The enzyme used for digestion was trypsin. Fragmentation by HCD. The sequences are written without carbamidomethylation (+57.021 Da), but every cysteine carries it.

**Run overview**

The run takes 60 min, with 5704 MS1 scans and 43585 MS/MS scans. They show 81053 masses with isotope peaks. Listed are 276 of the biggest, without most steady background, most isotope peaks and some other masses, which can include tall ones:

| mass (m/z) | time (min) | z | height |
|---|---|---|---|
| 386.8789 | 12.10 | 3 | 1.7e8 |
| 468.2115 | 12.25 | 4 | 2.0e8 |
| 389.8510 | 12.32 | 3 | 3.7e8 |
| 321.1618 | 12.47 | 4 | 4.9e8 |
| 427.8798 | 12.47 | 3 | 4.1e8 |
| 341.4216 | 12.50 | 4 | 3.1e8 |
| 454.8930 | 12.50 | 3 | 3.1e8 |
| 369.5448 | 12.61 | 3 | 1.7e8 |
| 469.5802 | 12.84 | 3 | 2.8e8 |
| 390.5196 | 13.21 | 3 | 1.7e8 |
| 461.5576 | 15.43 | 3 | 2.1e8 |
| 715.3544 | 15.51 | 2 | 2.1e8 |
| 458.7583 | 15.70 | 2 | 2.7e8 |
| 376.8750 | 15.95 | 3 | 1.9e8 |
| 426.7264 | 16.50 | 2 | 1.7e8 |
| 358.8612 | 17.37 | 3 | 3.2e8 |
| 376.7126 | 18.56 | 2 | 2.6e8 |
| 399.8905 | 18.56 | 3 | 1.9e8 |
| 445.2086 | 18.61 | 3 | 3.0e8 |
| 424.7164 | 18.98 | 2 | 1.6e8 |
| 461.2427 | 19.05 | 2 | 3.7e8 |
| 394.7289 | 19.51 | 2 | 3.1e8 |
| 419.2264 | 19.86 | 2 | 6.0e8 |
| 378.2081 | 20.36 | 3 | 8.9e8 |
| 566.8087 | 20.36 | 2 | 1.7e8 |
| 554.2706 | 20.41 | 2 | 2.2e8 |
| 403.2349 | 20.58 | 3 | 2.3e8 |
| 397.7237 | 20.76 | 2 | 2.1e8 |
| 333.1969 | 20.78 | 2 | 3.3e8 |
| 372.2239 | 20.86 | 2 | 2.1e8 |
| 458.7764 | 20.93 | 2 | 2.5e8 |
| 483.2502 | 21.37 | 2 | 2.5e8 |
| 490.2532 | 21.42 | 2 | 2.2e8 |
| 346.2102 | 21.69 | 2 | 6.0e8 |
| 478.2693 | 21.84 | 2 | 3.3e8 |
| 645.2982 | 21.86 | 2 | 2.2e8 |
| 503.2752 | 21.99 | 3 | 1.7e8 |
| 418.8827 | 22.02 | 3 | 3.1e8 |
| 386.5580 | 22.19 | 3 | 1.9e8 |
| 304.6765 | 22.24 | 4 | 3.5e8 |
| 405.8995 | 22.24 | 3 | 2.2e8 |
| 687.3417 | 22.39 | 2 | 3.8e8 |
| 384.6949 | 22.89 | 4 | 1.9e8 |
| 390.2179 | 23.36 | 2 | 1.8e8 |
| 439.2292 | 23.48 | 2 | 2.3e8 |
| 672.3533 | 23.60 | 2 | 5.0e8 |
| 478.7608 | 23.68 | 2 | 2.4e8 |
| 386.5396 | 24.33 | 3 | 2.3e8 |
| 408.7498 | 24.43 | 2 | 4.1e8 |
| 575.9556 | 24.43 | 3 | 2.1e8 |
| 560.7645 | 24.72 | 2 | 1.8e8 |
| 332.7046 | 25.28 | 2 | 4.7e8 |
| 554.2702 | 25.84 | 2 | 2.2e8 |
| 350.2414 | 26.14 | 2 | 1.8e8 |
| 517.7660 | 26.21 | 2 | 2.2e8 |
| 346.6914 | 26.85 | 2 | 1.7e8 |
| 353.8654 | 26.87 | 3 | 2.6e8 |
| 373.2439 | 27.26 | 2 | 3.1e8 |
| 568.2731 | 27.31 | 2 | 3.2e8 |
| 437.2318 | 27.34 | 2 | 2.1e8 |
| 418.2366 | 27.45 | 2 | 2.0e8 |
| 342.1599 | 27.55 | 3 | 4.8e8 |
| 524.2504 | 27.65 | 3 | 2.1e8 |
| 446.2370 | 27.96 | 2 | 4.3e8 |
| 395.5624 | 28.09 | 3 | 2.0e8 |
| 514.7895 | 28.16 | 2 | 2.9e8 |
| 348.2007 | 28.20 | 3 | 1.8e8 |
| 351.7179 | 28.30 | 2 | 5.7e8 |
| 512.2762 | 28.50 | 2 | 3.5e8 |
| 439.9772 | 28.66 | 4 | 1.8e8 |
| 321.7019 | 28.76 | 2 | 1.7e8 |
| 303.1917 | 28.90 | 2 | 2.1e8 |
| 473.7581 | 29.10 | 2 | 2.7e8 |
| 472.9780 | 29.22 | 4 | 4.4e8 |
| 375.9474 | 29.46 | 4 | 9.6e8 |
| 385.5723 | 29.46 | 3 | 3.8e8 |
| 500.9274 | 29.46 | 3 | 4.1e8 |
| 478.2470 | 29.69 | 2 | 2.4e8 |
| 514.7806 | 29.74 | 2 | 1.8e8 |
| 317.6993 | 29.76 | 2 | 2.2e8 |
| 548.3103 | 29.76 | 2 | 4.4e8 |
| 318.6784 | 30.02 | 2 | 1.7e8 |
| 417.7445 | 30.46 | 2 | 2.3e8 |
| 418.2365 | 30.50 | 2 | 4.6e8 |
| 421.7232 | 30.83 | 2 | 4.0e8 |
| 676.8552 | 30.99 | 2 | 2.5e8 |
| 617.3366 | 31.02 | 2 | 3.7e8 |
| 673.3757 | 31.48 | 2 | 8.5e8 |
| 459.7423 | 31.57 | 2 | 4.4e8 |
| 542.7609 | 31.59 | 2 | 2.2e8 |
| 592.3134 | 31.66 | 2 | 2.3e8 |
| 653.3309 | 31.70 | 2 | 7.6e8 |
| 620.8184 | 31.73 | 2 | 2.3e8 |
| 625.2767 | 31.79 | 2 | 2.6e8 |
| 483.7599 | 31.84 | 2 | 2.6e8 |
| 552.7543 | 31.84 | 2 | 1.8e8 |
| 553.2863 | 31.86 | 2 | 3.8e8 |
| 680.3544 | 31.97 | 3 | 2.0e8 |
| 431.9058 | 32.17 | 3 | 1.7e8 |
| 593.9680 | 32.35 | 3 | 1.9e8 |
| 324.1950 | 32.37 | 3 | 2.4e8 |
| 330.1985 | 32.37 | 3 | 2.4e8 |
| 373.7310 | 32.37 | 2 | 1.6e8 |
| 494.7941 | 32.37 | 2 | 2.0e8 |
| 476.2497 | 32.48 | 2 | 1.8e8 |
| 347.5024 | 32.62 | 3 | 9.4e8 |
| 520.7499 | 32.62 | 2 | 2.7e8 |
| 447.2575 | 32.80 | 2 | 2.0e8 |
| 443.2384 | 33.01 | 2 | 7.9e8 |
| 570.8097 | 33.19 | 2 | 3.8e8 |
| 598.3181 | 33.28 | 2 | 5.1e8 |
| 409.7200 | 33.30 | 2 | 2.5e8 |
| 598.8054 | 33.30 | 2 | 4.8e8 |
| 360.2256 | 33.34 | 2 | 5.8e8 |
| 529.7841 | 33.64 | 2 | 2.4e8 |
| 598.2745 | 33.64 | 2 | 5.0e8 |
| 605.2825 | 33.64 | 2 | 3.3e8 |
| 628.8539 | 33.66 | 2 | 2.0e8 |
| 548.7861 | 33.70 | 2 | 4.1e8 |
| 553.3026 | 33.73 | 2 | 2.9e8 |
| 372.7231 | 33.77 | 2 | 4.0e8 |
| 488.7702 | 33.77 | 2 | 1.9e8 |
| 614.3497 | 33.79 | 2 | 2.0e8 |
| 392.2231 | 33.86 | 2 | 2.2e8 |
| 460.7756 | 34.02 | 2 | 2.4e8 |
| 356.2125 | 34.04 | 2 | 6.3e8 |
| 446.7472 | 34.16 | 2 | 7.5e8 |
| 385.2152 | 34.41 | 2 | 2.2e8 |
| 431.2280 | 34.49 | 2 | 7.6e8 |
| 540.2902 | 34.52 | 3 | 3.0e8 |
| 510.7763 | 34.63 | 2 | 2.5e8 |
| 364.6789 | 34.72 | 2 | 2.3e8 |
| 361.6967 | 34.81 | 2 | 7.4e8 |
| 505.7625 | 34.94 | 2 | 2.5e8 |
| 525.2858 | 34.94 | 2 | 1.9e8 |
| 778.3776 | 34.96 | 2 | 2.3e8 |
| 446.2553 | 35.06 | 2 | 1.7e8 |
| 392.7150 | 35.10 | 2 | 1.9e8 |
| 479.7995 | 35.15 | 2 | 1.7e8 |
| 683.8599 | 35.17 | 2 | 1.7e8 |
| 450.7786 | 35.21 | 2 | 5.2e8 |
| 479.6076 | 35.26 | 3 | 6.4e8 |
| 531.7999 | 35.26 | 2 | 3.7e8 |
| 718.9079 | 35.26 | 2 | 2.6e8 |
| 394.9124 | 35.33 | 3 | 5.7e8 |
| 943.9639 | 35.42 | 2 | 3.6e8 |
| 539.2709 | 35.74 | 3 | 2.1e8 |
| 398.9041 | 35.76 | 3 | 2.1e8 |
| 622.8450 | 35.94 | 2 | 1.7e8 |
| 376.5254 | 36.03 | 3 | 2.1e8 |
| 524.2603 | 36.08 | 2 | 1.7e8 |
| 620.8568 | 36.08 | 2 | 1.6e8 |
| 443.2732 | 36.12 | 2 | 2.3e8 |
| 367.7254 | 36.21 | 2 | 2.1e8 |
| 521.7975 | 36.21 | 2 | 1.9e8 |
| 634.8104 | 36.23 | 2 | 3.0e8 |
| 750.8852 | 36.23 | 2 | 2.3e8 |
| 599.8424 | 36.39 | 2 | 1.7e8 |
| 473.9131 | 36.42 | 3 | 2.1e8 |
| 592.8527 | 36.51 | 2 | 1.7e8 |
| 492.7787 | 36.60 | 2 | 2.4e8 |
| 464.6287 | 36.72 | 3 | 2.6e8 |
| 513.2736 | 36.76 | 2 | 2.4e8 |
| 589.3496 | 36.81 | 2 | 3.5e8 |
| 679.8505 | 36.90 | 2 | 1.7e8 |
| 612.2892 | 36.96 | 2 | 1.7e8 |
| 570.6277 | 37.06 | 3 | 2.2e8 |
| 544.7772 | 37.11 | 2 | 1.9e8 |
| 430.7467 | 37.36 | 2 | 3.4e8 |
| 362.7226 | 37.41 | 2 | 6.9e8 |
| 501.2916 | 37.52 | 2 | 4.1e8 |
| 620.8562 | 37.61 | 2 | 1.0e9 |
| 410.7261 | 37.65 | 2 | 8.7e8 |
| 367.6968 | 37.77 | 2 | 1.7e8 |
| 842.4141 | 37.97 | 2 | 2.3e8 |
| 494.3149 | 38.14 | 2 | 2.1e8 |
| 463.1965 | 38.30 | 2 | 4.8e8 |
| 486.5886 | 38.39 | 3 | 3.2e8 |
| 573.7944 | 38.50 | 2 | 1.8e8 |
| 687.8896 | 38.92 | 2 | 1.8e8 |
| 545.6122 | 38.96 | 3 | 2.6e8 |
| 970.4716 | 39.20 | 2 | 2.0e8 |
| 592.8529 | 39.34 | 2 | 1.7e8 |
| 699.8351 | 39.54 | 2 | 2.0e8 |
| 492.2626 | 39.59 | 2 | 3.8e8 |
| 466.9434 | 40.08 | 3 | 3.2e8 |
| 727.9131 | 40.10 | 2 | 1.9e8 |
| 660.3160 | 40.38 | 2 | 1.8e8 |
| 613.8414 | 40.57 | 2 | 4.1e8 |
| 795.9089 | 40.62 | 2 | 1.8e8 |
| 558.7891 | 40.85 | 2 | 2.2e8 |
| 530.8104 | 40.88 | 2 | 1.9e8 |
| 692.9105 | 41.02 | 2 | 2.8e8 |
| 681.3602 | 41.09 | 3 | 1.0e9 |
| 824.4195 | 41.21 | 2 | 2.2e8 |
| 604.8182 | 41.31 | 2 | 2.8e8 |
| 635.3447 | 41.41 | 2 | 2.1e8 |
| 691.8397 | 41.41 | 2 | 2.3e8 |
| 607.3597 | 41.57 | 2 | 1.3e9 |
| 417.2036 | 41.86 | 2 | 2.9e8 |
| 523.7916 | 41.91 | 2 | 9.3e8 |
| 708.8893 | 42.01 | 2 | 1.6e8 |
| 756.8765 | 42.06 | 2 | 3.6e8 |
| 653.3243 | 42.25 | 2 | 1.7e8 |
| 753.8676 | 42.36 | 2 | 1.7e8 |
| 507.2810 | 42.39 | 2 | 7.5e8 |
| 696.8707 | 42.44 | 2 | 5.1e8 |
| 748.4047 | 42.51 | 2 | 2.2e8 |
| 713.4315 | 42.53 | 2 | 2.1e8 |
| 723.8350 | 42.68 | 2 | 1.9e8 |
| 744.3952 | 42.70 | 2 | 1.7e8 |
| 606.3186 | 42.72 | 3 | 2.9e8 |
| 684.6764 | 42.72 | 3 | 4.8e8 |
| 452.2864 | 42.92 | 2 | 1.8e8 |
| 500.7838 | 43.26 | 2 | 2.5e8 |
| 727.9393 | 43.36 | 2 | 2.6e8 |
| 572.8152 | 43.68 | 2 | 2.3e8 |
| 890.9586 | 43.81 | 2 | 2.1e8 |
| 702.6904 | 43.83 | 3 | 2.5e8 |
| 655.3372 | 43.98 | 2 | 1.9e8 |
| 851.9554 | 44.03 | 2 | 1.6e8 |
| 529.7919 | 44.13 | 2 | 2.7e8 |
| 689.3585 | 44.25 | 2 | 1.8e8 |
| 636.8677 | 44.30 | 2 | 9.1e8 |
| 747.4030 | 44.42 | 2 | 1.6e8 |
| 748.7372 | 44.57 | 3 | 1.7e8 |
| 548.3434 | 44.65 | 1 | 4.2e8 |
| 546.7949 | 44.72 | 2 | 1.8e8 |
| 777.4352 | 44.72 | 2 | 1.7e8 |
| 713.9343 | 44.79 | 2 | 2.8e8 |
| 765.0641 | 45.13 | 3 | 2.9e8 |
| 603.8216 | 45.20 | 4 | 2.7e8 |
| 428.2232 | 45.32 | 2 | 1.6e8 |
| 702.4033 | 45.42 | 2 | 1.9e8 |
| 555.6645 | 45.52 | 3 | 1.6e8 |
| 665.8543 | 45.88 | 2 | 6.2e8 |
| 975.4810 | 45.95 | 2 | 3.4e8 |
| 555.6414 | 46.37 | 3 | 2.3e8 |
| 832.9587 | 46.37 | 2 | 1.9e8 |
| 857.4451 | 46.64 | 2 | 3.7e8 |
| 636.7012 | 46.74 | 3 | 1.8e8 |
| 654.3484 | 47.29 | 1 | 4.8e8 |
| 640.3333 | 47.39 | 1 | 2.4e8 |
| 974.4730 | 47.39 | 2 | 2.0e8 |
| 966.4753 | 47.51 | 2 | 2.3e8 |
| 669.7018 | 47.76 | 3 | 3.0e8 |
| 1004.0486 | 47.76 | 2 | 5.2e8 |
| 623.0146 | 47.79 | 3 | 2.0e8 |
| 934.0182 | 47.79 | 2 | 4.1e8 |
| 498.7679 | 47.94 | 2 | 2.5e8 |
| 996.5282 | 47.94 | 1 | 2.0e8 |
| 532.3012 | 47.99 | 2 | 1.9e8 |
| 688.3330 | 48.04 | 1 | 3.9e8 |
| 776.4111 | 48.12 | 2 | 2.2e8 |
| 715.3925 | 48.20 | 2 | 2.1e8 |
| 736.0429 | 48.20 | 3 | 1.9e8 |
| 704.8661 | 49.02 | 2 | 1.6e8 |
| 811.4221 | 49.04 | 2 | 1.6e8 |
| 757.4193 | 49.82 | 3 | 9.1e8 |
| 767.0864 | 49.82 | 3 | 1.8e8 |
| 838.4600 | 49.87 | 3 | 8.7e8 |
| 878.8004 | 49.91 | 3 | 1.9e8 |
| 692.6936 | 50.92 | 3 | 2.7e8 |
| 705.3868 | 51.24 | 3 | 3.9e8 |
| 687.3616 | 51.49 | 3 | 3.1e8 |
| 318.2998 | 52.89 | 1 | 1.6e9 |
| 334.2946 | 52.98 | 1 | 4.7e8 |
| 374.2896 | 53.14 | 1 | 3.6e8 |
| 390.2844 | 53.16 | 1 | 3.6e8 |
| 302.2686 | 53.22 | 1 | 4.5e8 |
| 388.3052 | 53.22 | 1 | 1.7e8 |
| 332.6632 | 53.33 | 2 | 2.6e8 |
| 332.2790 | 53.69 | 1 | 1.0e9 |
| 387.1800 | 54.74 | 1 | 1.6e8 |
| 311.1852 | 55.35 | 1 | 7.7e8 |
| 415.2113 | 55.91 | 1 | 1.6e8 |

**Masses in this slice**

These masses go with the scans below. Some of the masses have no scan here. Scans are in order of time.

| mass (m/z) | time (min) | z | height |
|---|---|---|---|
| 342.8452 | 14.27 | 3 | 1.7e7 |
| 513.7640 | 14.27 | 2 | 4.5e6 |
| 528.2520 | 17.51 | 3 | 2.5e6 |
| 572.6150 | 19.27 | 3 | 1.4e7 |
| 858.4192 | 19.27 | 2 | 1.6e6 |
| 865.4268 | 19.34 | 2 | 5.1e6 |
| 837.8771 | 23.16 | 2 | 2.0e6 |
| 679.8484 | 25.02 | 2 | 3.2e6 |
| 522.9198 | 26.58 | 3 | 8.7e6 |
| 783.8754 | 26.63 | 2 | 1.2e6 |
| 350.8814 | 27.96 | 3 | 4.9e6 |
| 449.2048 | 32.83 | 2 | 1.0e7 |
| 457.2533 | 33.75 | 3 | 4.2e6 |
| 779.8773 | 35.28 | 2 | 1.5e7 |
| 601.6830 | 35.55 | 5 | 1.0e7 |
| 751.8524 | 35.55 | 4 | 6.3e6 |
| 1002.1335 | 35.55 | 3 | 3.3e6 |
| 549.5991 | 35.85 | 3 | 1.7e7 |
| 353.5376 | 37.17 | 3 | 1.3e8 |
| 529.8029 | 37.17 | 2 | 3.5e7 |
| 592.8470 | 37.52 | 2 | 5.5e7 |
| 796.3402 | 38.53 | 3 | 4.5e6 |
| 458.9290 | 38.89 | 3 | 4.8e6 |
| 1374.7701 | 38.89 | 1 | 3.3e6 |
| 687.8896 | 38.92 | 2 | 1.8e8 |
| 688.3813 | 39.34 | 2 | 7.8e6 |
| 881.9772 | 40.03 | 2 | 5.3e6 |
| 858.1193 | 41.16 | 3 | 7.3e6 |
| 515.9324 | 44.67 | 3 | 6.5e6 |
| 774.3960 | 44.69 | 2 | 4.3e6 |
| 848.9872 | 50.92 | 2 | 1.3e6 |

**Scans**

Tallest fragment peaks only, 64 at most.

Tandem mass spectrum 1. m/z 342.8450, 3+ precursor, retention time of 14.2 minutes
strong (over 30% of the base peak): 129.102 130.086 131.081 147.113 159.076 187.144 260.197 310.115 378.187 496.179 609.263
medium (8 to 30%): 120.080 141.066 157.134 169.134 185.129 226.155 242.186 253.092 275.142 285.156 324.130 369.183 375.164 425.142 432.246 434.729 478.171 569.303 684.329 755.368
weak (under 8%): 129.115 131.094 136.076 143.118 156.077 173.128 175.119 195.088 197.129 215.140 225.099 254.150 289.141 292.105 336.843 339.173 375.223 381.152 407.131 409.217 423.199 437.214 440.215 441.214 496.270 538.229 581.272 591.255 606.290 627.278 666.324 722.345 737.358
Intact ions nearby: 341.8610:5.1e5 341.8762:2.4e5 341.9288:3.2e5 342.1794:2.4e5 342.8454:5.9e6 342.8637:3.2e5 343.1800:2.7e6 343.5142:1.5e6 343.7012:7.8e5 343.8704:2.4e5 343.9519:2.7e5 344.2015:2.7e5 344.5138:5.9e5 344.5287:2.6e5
Explained peaks: 147.113 y1 +K, 260.197 y2 +L, 375.223 y3 +D, 432.246 y4 +G, 569.303 y5 +H, 285.156 y5^2, 684.329 y6 +D, 755.368 y7 +A, 378.187 y7^2, 434.729 y8^2 +L, 159.076 b2 +GT, 129.102 y1-18, 130.086 y1-17, 242.186 y2-18, 666.324 y6-18, 737.358 y7-18, 369.183 y7-18^2, 141.066 b2-18, 254.150 b3-18, 440.215 b5-18, 289.141 b6-18^2, 375.164 b8-18^2, 131.081 a2, 336.843 precursor-18^3, 157.134 int(LA-28), 185.129 int(LA), 187.144 int(TL-28), 195.088 int(HG), 197.129 int(TL-18), 215.140 int(TL), 225.099 int(DH-28), 253.092 int(DH), 310.115 int(DHG), 324.130 int(ADH), 381.152 int(ADHG), 423.199 int(HGDL), 425.142 int(DHGD), 437.214 int(LADH)
Proposed peptide: GTLADHGDLK - 0.99

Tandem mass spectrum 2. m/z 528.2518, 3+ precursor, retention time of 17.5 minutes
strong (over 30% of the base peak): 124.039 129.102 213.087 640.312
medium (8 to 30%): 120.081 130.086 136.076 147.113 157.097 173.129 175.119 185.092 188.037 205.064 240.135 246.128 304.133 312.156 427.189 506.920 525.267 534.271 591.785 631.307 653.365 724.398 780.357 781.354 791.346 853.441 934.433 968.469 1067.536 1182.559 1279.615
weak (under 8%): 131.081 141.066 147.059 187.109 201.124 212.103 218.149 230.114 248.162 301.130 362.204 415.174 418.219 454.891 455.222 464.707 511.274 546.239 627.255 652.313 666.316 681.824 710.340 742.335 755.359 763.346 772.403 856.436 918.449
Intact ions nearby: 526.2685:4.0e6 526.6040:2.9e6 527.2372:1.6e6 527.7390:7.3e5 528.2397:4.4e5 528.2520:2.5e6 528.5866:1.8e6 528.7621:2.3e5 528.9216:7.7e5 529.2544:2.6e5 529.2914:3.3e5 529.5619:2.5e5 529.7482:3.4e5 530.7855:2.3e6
Explained peaks: 147.113 y1 +K, 248.162 y2 +T, 362.204 y3 +N, 525.267 y4 +Y, 653.365 y5 +K, 724.398 y6 +A, 853.441 y7 +E, 968.469 y8 +D, 1067.536 y9 +V, 534.271 y9^2, 1182.559 y10 +N[Deamidated], 591.785 y10^2, 1279.615 y11 +P, 640.312 y11^2, 742.335 y13^2 +GM[Oxidation], 157.097 b2 +VG, 304.133 b3 +M[Oxidation], 130.086 y1-17, 418.219 y7-18^2, 631.307 y11-18^2, 710.340 y13-64^2, 240.135 b3-64, 129.102 a2, 506.920 precursor-64^3, 185.092 int(PN[Deamidated]-28), 205.064 int(GM[Oxidation]), 213.087 int(PN[Deamidated]), 312.156 int(PN[Deamidated]V), 136.076 immonium Y
Proposed peptide: VGM[Oxidation]PN[Deamidated]VDEAKYNTK - 0.99

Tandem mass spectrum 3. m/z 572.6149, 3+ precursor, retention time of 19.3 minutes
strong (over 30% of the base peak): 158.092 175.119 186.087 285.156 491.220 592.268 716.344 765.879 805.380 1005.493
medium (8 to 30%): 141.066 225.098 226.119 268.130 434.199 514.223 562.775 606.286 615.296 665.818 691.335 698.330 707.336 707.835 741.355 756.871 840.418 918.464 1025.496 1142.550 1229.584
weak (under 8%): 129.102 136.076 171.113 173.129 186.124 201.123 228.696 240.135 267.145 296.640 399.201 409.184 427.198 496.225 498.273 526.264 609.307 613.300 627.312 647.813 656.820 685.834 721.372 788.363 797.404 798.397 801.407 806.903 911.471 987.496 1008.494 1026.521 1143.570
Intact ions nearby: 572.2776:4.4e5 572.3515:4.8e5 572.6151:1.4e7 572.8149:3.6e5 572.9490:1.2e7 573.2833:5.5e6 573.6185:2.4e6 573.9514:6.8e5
Explained peaks: 175.119 y1 +R, 434.199 y4 +GSD, 491.220 y5 +G, 592.268 y6 +T, 296.640 y6^2, 691.335 y7 +V, 805.380 y8 +N, 918.464 y9 +L, 1005.493 y10 +S, 1142.550 y11 +H, 1229.584 y12 +S, 615.296 y12^2, 665.818 y13^2 +T, 716.344 y14^2 +T, 765.879 y15^2 +V, 186.087 b2 +NA, 285.156 b3 +V, 1025.496 b10, 562.775 y11-18^2, 606.286 y12-18^2, 656.820 y13-18^2, 707.336 y14-18^2, 707.835 y14-17^2, 756.871 y15-18^2, 267.145 b3-18, 268.130 b3-17, 158.092 a2, 171.113 int(AV), 173.129 int(VT-28), 201.123 int(VT), 225.098 int(SH)
Proposed peptide: NAVTTSHSLNVTGGSDR - 0.99

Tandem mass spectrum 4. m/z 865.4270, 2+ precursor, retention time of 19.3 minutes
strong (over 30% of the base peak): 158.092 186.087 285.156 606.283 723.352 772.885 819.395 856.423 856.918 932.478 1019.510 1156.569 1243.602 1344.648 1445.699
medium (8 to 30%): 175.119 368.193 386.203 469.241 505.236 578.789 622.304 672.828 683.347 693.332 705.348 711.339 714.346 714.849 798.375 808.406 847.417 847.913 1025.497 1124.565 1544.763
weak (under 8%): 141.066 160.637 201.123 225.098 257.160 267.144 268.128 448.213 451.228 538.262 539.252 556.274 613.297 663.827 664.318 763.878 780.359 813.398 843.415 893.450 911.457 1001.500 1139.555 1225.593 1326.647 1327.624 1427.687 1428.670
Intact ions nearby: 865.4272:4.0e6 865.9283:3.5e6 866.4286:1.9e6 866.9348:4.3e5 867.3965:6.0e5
Explained peaks: none made
Proposed peptide: unknown

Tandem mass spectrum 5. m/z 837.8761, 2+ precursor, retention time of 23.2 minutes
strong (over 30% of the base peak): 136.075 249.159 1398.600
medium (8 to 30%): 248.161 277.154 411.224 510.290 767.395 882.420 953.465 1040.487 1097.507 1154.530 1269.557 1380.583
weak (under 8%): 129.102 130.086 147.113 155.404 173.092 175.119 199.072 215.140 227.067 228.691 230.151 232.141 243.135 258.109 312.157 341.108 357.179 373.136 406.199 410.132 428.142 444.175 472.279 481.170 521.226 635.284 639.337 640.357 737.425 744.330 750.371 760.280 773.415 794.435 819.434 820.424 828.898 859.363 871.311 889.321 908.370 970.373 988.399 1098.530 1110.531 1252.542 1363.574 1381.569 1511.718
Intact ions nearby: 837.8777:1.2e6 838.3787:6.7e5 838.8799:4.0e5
Explained peaks: 147.113 y1 +K, 248.161 y2 +T, 411.224 y3 +Y, 510.290 y4 +V, 639.337 y5 +E, 767.395 y6 +Q, 882.420 y7 +D, 953.465 y8 +A, 1040.487 y9 +S, 1097.507 y10 +G, 1154.530 y11 +G, 1269.557 y12 +D, 635.284 y12^2, 1398.600 y13 +E, 277.154 b2 +YI, 406.199 b3 +E, 521.226 b4 +D, 908.370 b9, 129.102 y1-18, 130.086 y1-17, 230.151 y2-18, 750.371 y6-17, 1252.542 y12-17, 1380.583 y13-18, 1381.569 y13-17, 249.159 a2, 215.140 int(IE-28), 243.135 int(IE), 258.109 int(QE), 357.179 int(QEV), 373.136 int(DQE), 444.175 int(ADQE), 136.075 immonium Y
Proposed peptide: YIEDGGSADQEVYTK - 0.99

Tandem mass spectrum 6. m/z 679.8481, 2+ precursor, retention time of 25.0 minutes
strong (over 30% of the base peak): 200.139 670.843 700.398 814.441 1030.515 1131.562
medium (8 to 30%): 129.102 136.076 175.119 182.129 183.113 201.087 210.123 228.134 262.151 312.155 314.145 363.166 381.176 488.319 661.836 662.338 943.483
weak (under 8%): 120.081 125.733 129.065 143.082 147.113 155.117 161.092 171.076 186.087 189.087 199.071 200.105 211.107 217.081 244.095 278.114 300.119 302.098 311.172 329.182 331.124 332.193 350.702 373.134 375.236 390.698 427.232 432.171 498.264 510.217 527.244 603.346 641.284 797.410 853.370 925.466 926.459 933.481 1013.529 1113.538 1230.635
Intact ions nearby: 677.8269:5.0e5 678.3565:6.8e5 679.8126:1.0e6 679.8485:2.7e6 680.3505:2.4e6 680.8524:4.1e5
Explained peaks: 175.119 y1 +R, 262.151 y2 +S, 375.236 y3 +I, 488.319 y4 +L, 603.346 y5 +D, 700.398 y6 +P, 350.702 y6^2, 814.441 y7 +N, 943.483 y8 +E, 1030.515 y9 +S, 1131.562 y10 +T, 1230.635 y11 +V, 228.134 b2 +QV, 329.182 b3 +T, 797.410 y7-17, 925.466 y8-18, 926.459 y8-17, 210.123 b2-18, 211.107 b2-17, 311.172 b3-18, 312.155 b3-17, 527.244 b5-18, 641.284 b6-18, 853.370 b8-18, 200.139 a2, 670.843 precursor-18^2, 161.092 int(TS-28), 171.076 int(TS-18), 189.087 int(TS), 199.071 int(SE-18), 217.081 int(SE), 244.095 int(EN), 331.124 int(SEN), 432.171 int(TSEN)
Proposed peptide: QVTSENPDLISR - 0.99

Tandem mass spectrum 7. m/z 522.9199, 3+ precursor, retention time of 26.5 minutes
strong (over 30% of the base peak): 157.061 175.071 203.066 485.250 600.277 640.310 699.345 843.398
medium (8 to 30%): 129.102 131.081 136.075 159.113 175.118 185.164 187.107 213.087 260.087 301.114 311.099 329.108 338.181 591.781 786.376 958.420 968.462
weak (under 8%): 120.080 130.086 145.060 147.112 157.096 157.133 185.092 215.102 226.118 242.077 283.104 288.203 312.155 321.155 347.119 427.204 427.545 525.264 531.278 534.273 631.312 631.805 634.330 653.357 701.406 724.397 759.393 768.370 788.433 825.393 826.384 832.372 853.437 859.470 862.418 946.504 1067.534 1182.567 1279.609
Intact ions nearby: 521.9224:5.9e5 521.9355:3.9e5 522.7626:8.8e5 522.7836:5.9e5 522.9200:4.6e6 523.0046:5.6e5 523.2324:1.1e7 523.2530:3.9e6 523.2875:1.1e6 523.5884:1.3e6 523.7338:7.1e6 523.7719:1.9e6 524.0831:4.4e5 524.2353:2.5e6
Relative to scan 2, the neutral mass is about 16.00 Da lighter. Recurring here: scan 2's y7, y8, y9, y9^2, y10, y10^2, y11 and y11^2.
Explained peaks: 147.112 y1 +K, 525.264 y4 +YNT, 653.357 y5 +K, 724.397 y6 +A, 853.437 y7 +E, 968.462 y8 +D, 1067.534 y9 +V, 534.273 y9^2, 1182.567 y10 +N[Deamidated], 591.781 y10^2, 1279.609 y11 +P, 640.310 y11^2, 157.096 b2 +VG, 130.086 y1-17, 129.102 a2, 136.075 immonium Y
Proposed peptide: VGMPN[Deamidated]VDEAKYNTK - 0.99

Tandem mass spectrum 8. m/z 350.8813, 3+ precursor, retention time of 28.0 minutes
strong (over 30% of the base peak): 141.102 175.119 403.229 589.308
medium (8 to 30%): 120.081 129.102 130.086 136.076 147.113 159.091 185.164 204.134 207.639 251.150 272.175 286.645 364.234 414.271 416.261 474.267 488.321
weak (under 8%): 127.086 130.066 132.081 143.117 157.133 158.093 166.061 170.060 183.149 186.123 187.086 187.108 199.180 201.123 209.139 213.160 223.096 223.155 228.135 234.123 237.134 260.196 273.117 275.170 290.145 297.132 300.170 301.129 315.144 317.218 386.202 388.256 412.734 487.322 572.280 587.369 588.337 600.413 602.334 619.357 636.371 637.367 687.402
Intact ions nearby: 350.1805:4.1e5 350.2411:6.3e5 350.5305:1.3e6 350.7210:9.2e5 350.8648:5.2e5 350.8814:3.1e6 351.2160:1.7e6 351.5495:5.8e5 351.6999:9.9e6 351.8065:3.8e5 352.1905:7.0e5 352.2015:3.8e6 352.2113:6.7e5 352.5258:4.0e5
Explained peaks: 147.113 y1 +K, 204.134 y2 +G, 317.218 y3 +I, 414.271 y4 +P, 207.639 y4^2, 588.337 y6 +SS, 687.402 y7 +V, 412.734 y8^2 +H, 364.234 b3 +LLH, 637.367 b6 +VSS, 129.102 y1-18, 130.086 y1-17, 186.123 y2-18, 187.108 y2-17, 619.357 b6-18, 199.180 a2
Proposed peptide: LLHVSSPIGK - 0.99

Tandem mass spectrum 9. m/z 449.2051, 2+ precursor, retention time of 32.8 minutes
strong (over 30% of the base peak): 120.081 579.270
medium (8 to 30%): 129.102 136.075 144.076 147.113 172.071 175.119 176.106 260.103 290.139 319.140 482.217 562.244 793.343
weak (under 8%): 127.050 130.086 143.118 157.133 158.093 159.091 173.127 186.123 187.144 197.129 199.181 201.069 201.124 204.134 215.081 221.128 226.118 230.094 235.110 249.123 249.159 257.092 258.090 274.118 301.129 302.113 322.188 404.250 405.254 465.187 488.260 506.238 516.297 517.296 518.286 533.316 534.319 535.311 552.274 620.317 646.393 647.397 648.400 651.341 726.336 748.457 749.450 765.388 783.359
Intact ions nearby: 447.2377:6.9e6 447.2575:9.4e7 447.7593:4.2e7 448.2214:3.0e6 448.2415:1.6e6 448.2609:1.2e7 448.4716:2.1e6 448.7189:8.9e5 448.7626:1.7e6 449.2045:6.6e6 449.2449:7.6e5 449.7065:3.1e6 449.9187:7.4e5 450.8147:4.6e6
Explained peaks: 175.119 y1 +R, 322.188 y2 +F, 482.217 y3 +C, 579.270 y4 +P, 290.139 y4^2, 726.336 y5 +F, 783.359 y6 +G, 172.071 b2 +NG, 319.140 b3 +F, 158.093 y1-17, 465.187 y3-17, 562.244 y4-17, 301.129 b3-18, 302.113 b3-17, 144.076 a2, 230.094 int(PC-28), 258.090 int(PC), 120.081 immonium F
Proposed peptide: NGFPCFR - 0.99

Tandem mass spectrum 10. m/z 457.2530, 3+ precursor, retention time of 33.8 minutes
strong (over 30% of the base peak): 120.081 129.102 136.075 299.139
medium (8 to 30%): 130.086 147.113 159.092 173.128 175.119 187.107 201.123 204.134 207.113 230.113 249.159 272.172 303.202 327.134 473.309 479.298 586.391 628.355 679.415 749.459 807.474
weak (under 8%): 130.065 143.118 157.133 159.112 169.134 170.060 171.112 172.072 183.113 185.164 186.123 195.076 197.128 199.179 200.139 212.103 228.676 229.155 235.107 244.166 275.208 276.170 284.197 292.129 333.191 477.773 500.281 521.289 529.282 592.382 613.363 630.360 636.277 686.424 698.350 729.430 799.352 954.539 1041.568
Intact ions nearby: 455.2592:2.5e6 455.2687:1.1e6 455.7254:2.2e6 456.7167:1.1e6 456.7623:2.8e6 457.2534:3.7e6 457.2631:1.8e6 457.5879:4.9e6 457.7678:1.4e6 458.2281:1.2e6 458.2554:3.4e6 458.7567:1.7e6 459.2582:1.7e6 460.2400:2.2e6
Explained peaks: 147.113 y1 +K, 275.208 y2 +K, 479.298 y4 +GF, 592.382 y5 +L, 679.415 y6 +S, 807.474 y8 +GA, 954.539 y9 +F, 477.773 y9^2, 1041.568 y10 +S, 521.289 y10^2, 230.113 b2 +TQ, 129.102 y1-18, 130.086 y1-17, 212.103 b2-18, 292.129 int(SFG), 333.191 int(GFK), 120.081 immonium F
Proposed peptide: TQVSFGASLGFKK - 0.99

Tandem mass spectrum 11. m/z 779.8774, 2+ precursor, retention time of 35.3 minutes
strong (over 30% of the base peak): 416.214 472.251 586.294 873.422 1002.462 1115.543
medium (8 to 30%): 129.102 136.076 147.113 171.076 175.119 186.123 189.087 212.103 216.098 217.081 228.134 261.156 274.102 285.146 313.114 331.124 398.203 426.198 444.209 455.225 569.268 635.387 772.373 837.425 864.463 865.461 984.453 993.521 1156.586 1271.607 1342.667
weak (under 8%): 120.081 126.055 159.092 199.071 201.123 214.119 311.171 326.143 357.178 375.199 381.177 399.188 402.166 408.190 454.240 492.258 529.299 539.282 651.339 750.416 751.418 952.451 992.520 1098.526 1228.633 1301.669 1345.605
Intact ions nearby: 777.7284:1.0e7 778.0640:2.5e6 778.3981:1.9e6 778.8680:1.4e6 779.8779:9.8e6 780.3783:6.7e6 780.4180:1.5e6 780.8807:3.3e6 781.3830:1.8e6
Explained peaks: 147.113 y1 +K, 261.156 y2 +N, 375.199 y3 +N, 472.251 y4 +P, 586.294 y5 +N, 772.373 y6 +W, 873.422 y7 +T, 1002.462 y8 +E, 1115.543 y9 +I, 1228.633 y10 +L, 1342.667 y12 +GG, 217.081 b2 +SE, 274.102 b3 +G, 331.124 b4 +G, 444.209 b5 +L, 129.102 y1-18, 454.240 y4-18, 455.225 y4-17, 569.268 y5-17, 984.453 y8-18, 1098.526 y9-17, 199.071 b2-18, 313.114 b4-18, 426.198 b5-18, 539.282 b6-18, 189.087 a2, 416.214 a5, 212.103 int(NP), 228.134 int(GGL), 326.143 int(NPN), 357.178 int(EGGL), 159.092 immonium W
Proposed peptide: SEGGLIETWNPNNK - 0.99

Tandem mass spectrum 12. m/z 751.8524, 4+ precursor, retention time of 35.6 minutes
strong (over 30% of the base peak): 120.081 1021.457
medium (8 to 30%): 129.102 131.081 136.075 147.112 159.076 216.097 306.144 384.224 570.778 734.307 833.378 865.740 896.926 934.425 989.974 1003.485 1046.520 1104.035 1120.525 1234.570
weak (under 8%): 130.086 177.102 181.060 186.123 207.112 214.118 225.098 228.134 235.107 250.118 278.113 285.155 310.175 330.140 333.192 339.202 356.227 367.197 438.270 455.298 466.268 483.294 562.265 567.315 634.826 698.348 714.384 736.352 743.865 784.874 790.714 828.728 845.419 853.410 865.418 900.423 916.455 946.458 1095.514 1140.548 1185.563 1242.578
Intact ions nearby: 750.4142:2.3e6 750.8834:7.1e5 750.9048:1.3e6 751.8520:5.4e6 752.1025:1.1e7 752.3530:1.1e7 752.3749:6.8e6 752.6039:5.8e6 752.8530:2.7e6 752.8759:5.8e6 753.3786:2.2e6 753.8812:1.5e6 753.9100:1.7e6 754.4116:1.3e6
Explained peaks: 147.112 y1 +K, 310.175 y2 +Y, 367.197 y3 +G, 567.315 y5 +SL, 714.384 y6 +F, 845.419 y7 +M, 916.455 y8 +A, 1003.485 y9 +S, 1140.548 y10 +H, 570.778 y10^2, 634.826 y11^2 +K, 784.874 y14^2 +AND, 853.410 y15^2 +H, 896.926 y16^2 +S, 946.458 y17^2 +V, 989.974 y18^2 +S, 1046.520 y19^2 +L, 1104.035 y20^2 +D, 736.352 y20^3, 1185.563 y21^2 +Y, 790.714 y21^3, 1242.578 y22^2 +N, 828.728 y22^3, 900.423 y24^3 +SQ, 159.076 b2 +TG, 306.144 b3 +F, 129.102 y1-18, 130.086 y1-17, 562.265 y10-17^2, 1095.514 y20-17^2, 131.081 a2, 207.112 int(FS-28), 216.097 int(SQ), 225.098 int(SH), 235.107 int(FS), 250.118 int(NY-28), 278.113 int(NY), 330.140 int(SQN), 120.081 immonium F, 136.075 immonium Y
Proposed peptide: TGFSQNYDLSVSHANDKHSAMFSLGYK - 0.99

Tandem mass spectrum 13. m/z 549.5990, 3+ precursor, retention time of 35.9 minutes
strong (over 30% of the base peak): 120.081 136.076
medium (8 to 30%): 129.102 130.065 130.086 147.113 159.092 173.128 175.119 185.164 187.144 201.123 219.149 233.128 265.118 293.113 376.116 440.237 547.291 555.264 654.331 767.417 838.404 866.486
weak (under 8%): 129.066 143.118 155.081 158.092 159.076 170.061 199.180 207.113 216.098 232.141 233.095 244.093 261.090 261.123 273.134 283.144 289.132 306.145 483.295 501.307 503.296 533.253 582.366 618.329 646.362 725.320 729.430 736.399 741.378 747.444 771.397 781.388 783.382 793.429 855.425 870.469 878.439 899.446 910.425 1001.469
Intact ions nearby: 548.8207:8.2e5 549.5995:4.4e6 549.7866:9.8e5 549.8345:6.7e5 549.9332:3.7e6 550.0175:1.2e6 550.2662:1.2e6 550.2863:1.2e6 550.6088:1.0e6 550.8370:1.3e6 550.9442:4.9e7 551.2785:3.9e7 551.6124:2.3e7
Explained peaks: 175.119 y1 +R, 440.237 y4 +GHA, 555.264 y5 +D, 654.331 y6 +V, 767.417 y7 +I, 866.486 y8 +V, 293.113 b2 +YE, 158.092 y1-17, 265.118 a2, 376.116 int(MED), 136.076 immonium Y
Proposed peptide: YEMEDIVIVDGHAR - 0.50; alternatively YEMEDLVIVDGHAR - 0.50

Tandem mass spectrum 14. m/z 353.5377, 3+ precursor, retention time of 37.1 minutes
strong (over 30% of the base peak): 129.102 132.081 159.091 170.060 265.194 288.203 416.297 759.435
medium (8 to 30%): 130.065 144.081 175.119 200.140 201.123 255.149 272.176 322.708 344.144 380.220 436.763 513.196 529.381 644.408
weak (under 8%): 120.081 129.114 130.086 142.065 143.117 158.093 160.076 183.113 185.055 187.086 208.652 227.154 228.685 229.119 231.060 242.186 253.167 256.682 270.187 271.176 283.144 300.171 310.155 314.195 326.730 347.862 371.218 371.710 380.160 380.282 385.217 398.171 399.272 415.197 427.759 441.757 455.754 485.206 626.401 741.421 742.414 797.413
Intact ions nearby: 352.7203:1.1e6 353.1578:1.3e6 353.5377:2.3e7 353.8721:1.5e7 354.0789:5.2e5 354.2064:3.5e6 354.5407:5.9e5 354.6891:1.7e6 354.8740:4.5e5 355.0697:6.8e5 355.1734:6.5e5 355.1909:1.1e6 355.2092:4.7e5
Explained peaks: 175.119 y1 +R, 288.203 y2 +L, 416.297 y3 +K, 208.652 y3^2, 529.381 y4 +L, 265.194 y4^2, 644.408 y5 +D, 322.708 y5^2, 759.435 y6 +D, 380.220 y6^2, 436.763 y7^2 +L, 300.171 b2 +WL, 415.197 b3 +D, 158.093 y1-17, 271.176 y2-17, 399.272 y3-17, 200.140 y3-17^2, 256.682 y4-17^2, 626.401 y5-18, 314.195 y5-17^2, 741.421 y6-18, 742.414 y6-17, 371.218 y6-18^2, 371.710 y6-17^2, 427.759 y7-18^2, 272.176 a2, 347.862 precursor-17^3, 201.123 int(LD-28), 229.119 int(LD), 231.060 int(DD), 242.186 int(LK), 344.144 int(LDD), 129.114 immonium R, 159.091 immonium W
Proposed peptide: WLDDLKLR - 0.85; alternatively WIDDLKIR - 0.15

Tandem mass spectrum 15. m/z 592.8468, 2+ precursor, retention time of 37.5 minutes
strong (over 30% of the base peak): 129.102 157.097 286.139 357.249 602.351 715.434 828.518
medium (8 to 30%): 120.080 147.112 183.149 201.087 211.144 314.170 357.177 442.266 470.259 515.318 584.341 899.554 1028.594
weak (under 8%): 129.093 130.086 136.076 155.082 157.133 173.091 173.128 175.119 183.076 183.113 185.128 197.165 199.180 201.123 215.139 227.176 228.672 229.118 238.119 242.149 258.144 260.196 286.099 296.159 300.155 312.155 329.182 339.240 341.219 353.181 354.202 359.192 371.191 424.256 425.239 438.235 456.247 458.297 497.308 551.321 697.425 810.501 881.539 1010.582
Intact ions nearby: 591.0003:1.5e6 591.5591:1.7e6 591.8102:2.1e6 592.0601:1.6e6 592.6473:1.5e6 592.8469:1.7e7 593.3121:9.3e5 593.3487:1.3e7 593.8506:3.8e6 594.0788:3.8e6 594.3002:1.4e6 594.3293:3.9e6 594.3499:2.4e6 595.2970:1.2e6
Explained peaks: 147.112 y1 +K, 260.196 y2 +I, 357.249 y3 +P, 458.297 y4 +T, 515.318 y5 +G, 602.351 y6 +S, 715.434 y7 +I, 828.518 y8 +L, 899.554 y9 +A, 1028.594 y10 +E, 157.097 b2 +GV, 286.139 b3 +E, 357.177 b4 +A, 470.259 b5 +L, 130.086 y1-17, 339.240 y3-18, 497.308 y5-18, 697.425 y7-18, 810.501 y8-18, 881.539 y9-18, 1010.582 y10-18, 129.102 a2, 258.144 a3, 329.182 a4, 442.266 a5, 157.133 int(AL-28), 173.091 int(EA-28), 173.128 int(IS-28), 183.076 int(EA-18), 183.113 int(IS-18), 183.149 int(PI-28), 185.128 int(AL), 199.180 int(LI-28), 201.087 int(EA), 201.123 int(IS), 211.144 int(PI), 227.176 int(LI), 229.118 int(VE), 296.159 int(EAL-18), 300.155 int(VEA), 314.170 int(EAL), 359.192 int(ISGT)
Proposed peptide: GVEALISGTPIK - 0.99

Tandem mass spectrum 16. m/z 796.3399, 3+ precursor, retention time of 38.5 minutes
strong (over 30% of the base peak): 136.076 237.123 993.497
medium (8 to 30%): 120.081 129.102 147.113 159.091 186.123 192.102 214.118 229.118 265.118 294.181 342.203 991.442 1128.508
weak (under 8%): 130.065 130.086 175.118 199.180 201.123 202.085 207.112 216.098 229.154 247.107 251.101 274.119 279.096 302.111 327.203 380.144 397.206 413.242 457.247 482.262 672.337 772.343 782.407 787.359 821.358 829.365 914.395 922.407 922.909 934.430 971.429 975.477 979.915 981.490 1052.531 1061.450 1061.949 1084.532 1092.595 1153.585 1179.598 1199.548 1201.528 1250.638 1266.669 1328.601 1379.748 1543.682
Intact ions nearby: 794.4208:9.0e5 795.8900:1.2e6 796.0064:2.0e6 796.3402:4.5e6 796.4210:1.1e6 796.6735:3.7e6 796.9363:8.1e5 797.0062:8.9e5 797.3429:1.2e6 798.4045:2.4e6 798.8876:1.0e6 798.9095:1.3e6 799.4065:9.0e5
Explained peaks: 147.113 y1 +K, 294.181 y2 +F, 457.247 y3 +Y, 672.337 y5 +TN, 787.359 y6 +D, 934.430 y7 +F, 991.442 y8 +G, 1128.508 y9 +H, 1199.548 y10 +A, 1328.601 y11 +E, 1543.682 y13 +SQ, 772.343 y13^2, 829.365 y14^2 +N, 922.407 y15^2 +W, 979.915 y16^2 +D, 1061.450 y17^2 +Y, 265.118 b2 +YT, 129.102 y1-18, 130.086 y1-17, 247.107 b2-18, 237.123 a2, 216.098 int(SQ), 251.101 int(YD-28), 274.119 int(DW-28), 279.096 int(YD), 302.111 int(DW), 380.144 int(TYD), 120.081 immonium F, 136.076 immonium Y, 159.091 immonium W, 922.909 y15^2 iso1, 1061.949 y17^2 iso1
Proposed peptide: YTYDWNSQEAHGFDTNYFK as its M+1 isotope - 0.99

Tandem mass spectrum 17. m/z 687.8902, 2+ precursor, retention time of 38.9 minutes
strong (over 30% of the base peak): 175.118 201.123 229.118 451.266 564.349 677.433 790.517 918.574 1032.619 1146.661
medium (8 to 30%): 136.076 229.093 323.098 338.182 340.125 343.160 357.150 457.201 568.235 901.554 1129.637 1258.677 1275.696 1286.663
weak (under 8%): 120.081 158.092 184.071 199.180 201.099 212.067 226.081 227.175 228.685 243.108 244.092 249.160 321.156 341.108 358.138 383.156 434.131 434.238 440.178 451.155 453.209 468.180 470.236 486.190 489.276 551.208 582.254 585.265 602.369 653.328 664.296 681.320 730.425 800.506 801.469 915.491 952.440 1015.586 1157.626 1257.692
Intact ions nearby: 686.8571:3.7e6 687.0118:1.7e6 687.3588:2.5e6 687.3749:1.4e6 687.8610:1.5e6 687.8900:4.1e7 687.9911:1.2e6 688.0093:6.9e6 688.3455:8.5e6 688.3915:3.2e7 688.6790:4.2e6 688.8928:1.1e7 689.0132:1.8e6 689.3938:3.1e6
Explained peaks: 175.118 y1 +R, 338.182 y2 +Y, 451.266 y3 +L, 564.349 y4 +I, 677.433 y5 +I, 790.517 y6 +L, 918.574 y7 +Q, 1032.619 y8 +N, 1146.661 y9 +N, 1275.696 y10 +E, 229.118 b2 +VE, 343.160 b3 +N, 457.201 b4 +N, 585.265 b5 +Q, 158.092 y1-17, 321.156 y2-17, 434.238 y3-17, 901.554 y7-17, 1015.586 y8-17, 1129.637 y9-17, 1257.692 y10-18, 1258.677 y10-17, 440.178 b4-17, 568.235 b5-17, 681.320 b6-17, 201.123 a2, 199.180 int(LI-28), 201.099 int(NN-28), 226.081 int(EN-18), 227.175 int(LI), 229.093 int(NN), 243.108 int(NQ), 244.092 int(EN), 340.125 int(ENN-18), 357.150 int(NNQ), 358.138 int(ENN), 470.236 int(NNQL), 486.190 int(ENNQ), 136.076 immonium Y
Proposed peptide: VENNQLIILYR - 0.99

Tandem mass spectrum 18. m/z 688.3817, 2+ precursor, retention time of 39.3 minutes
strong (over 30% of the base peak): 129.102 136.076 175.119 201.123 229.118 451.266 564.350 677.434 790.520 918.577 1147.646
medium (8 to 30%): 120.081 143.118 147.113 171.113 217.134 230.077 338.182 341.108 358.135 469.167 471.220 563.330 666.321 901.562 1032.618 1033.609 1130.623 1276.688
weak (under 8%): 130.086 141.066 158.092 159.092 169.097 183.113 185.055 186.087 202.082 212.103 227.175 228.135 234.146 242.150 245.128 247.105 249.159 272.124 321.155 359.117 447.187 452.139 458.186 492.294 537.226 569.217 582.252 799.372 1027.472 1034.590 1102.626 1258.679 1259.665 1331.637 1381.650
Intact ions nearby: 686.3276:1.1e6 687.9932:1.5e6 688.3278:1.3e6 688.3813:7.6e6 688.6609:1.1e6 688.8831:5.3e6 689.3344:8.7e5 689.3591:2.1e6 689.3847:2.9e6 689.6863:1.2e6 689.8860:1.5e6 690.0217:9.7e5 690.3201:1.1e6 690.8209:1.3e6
Compared with scan 17, this peptide measures about 0.98 Da heavier. Recurring here: that scan's y1, y2, y3, y4, y5, y6, y7 and y8. Moved by the same mass: that scan's b4 to 458.186, y9 to 1147.646, y10 to 1276.688.
Explained peaks: 175.119 y1 +R, 338.182 y2 +Y, 451.266 y3 +L, 564.350 y4 +I, 677.434 y5 +I, 790.520 y6 +L, 918.577 y7 +Q, 1032.618 y8 +N, 1147.646 y9 +N[Deamidated], 1276.688 y10 +E, 229.118 b2 +VE, 458.186 b4 +N[Deamidated]N, 158.092 y1-17, 321.155 y2-17, 1130.623 y9-17, 1258.679 y10-18, 1259.665 y10-17, 569.217 b5-17, 201.123 a2, 202.082 int(N[Deamidated]N-28), 227.175 int(LI), 230.077 int(N[Deamidated]N), 242.150 int(QL), 341.108 int(EN[Deamidated]N-18), 358.135 int(N[Deamidated]NQ), 359.117 int(EN[Deamidated]N), 471.220 int(N[Deamidated]NQL), 136.076 immonium Y
Proposed peptide: VEN[Deamidated]NQLIILYR - 0.50; alternatively VENN[Deamidated]QLIILYR - 0.45

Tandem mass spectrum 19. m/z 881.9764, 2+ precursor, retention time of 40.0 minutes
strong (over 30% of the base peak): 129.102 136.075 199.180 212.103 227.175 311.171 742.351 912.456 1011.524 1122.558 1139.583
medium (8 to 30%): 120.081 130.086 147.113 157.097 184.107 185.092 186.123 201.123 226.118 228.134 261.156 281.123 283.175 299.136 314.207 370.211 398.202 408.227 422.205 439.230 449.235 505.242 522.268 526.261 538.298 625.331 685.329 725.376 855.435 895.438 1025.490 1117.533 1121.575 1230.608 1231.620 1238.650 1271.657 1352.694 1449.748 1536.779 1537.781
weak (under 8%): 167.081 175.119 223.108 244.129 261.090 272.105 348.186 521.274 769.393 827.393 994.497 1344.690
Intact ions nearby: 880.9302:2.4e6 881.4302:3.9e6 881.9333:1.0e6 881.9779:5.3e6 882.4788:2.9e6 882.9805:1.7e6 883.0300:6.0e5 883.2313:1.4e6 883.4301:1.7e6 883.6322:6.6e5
Explained peaks: 147.113 y1 +K, 261.156 y2 +N, 408.227 y3 +F, 522.268 y4 +N, 685.329 y5 +Y, 742.351 y6 +G, 855.435 y7 +I, 912.456 y8 +G, 1011.524 y9 +V, 1139.583 y10 +Q, 1238.650 y11 +V, 1352.694 y12 +N, 1449.748 y13 +P, 725.376 y13^2, 1536.779 y14 +S, 227.175 b2 +LL, 314.207 b3 +S, 129.102 y1-18, 130.086 y1-17, 244.129 y2-17, 505.242 y4-17, 895.438 y8-17, 994.497 y9-17, 1122.558 y10-17, 199.180 a2, 157.097 int(VG), 167.081 int(SP-18), 184.107 int(PN-28), 185.092 int(SP), 201.123 int(LS), 212.103 int(PN), 228.134 int(VQ), 281.123 int(SPN-18), 299.136 int(SPN), 311.171 int(PNV), 398.202 int(SPNV), 439.230 int(PNVQ), 538.298 int(PNVQV), 120.081 immonium F, 136.075 immonium Y, 1537.781 y14 iso1
Proposed peptide: LLSPNVQVGIGYNFNK - 0.99

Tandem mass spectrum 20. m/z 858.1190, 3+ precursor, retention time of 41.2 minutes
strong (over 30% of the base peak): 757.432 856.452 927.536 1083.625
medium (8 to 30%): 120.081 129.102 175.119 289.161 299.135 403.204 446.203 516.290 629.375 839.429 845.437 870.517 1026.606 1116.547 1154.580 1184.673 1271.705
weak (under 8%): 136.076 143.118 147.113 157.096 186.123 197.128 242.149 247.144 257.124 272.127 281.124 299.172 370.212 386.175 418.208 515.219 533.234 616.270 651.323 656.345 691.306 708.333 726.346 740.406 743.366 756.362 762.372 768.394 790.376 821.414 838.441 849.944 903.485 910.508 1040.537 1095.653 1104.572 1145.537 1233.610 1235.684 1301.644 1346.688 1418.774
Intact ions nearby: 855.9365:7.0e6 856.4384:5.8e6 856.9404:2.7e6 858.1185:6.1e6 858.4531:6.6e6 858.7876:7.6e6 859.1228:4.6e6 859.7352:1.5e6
Explained peaks: 175.119 y1 +R, 289.161 y2 +N, 403.204 y3 +N, 516.290 y4 +L, 629.375 y5 +L, 757.432 y6 +Q, 870.517 y7 +I, 927.536 y8 +G, 1026.606 y9 +V, 1083.625 y10 +G, 1184.673 y11 +T, 1271.705 y12 +S, 1418.774 y13 +F, 186.123 b2 +GK, 743.366 b7, 856.452 b8 +L, 1040.537 b10 +PS, 1154.580 b11 +N, 1301.644 b12 +F, 651.323 b12^2, 386.175 y3-17, 740.406 y6-17, 910.508 y8-17, 849.944 y16-18^2, 726.346 b7-17, 838.441 b8-18, 839.429 b8-17, 129.102 int(GV-28), 157.096 int(GV), 242.149 int(IQ), 281.124 int(PSN-18), 299.135 int(PSN), 299.172 int(GIQ), 446.203 int(PSNF), 533.234 int(PSNFS), 120.081 immonium F
Proposed peptide: GKLDNQSLPSNFSTGVGIQLLNNR - 0.98

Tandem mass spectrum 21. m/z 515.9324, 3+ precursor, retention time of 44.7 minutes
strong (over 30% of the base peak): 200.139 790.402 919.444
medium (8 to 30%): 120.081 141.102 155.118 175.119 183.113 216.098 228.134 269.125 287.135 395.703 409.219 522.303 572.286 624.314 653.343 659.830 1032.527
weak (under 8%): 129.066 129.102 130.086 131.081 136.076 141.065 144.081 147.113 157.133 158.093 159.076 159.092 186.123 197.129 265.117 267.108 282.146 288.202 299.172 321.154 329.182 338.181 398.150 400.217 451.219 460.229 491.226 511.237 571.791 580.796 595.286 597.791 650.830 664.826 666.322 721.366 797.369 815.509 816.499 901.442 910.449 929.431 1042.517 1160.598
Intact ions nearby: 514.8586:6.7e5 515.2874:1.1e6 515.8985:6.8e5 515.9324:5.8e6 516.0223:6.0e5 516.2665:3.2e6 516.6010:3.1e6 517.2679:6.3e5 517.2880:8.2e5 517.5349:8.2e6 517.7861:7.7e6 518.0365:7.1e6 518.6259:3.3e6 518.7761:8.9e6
Explained peaks: 175.119 y1 +R, 338.181 y2 +Y, 409.219 y3 +A, 522.303 y4 +I, 653.343 y5 +M, 790.402 y6 +H, 395.703 y6^2, 919.444 y7 +E, 460.229 y7^2, 1032.527 y8 +I, 580.796 y9^2 +Q, 624.314 y10^2 +S, 659.830 y11^2 +A, 228.134 b2 +NI, 299.172 b3 +A, 158.093 y1-17, 321.154 y2-17, 451.219 y7-18^2, 571.791 y9-18^2, 572.286 y9-17^2, 650.830 y11-18^2, 282.146 b3-17, 200.139 a2, 131.081 int(AS-28), 141.065 int(AS-18), 159.076 int(AS), 216.098 int(SQ), 267.108 int(EH), 269.125 int(ASQ-18), 287.135 int(ASQ), 329.182 int(SQI), 398.150 int(EHM), 400.217 int(IASQ), 136.076 immonium Y
Proposed peptide: NIASQIEHMIAYR - 0.99

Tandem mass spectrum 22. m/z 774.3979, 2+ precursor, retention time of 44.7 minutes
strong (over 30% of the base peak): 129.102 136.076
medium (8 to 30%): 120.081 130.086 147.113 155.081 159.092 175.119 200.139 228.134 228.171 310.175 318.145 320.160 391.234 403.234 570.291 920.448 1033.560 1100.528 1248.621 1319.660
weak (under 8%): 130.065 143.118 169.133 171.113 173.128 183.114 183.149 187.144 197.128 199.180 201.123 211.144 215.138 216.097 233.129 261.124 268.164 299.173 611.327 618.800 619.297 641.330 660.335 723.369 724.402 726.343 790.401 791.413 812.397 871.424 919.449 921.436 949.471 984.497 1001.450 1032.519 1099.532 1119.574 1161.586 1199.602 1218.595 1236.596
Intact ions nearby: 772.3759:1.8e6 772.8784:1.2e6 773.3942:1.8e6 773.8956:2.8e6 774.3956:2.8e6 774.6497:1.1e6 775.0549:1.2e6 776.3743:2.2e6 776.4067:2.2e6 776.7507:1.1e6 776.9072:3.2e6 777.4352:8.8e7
Explained peaks: 175.119 y1 +R, 790.401 y6, 919.449 y7 +E, 1032.519 y8 +I, 228.134 b2 +NI, 299.173 b3 +A, 1119.574 b10-18, 200.139 a2, 136.076 immonium Y, 920.448 y7 iso1
Proposed peptide: NIASQIEHMIAYR as its M+2 isotope - 0.55; alternatively NIASQ[Deamidated]IEHMIAYR as its M+1 isotope - 0.25

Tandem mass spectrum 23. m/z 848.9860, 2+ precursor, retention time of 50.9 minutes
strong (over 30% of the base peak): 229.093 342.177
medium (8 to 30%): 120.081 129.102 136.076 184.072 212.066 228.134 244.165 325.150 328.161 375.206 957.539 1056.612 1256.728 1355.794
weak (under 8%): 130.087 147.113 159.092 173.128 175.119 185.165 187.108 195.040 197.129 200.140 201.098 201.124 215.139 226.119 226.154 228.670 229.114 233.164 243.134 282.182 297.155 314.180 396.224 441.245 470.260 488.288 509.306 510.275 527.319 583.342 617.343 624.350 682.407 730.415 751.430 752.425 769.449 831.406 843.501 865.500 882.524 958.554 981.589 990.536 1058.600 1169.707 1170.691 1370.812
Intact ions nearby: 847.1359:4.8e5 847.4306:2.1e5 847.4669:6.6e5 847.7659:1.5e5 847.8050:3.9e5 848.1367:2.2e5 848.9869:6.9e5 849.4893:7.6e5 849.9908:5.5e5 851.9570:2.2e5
Explained peaks: 147.113 y1 +K, 244.165 y2 +P, 375.206 y3 +M, 488.288 y4 +L, 730.415 y6 +LE, 843.501 y7 +L, 957.539 y8 +N, 229.093 b2 +NN, 328.161 b3 +V, 129.102 y1-18, 130.087 y1-17, 226.154 y2-18, 212.066 b2-17, 201.098 a2, 470.260 int(NLLE)
Proposed peptide: NNVVSLINLLELMPK - 0.99

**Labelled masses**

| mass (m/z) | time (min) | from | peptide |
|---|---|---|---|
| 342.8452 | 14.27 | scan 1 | GTLADHGDLK |
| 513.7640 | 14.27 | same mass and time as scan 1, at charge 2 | GTLADHGDLK |
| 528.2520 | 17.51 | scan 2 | VGM[Oxidation]PN[Deamidated]VDEAKYNTK |
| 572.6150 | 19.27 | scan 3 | NAVTTSHSLNVTGGSDR |
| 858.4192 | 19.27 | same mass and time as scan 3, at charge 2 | NAVTTSHSLNVTGGSDR |
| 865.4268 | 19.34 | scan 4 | unknown |
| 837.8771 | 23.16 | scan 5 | YIEDGGSADQEVYTK |
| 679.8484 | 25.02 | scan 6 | QVTSENPDLISR |
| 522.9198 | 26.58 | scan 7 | VGMPN[Deamidated]VDEAKYNTK |
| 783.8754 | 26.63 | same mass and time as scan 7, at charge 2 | VGMPN[Deamidated]VDEAKYNTK |
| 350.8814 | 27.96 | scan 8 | LLHVSSPIGK |
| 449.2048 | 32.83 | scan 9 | NGFPCFR |
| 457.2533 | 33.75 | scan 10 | TQVSFGASLGFKK |
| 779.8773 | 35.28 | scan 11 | SEGGLIETWNPNNK |
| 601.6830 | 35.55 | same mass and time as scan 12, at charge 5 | TGFSQNYDLSVSHANDKHSAMFSLGYK |
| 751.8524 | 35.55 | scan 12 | TGFSQNYDLSVSHANDKHSAMFSLGYK |
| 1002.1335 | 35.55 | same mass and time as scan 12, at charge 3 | TGFSQNYDLSVSHANDKHSAMFSLGYK |
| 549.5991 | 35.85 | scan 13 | YEMEDIVIVDGHAR (I or L uncertain) |
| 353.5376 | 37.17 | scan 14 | WLDDLKLR |
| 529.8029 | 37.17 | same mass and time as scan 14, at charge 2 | WLDDLKLR |
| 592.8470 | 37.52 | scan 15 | GVEALISGTPIK |
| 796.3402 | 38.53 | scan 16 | YTYDWNSQEAHGFDTNYFK as its M+1 isotope |
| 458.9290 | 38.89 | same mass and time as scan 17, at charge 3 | VENNQLIILYR |
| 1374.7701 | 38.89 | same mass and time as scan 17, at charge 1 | VENNQLIILYR |
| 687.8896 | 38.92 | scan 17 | VENNQLIILYR |
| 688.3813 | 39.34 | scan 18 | VEN[Deamidated]NQLIILYR (site uncertain) |
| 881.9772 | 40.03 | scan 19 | LLSPNVQVGIGYNFNK |
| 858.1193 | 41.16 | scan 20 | GKLDNQSLPSNFSTGVGIQLLNNR |
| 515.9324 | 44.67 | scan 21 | NIASQIEHMIAYR |
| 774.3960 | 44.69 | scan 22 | NIASQIEHMIAYR as its M+2 isotope (uncertain) |
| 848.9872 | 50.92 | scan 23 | NNVVSLINLLELMPK |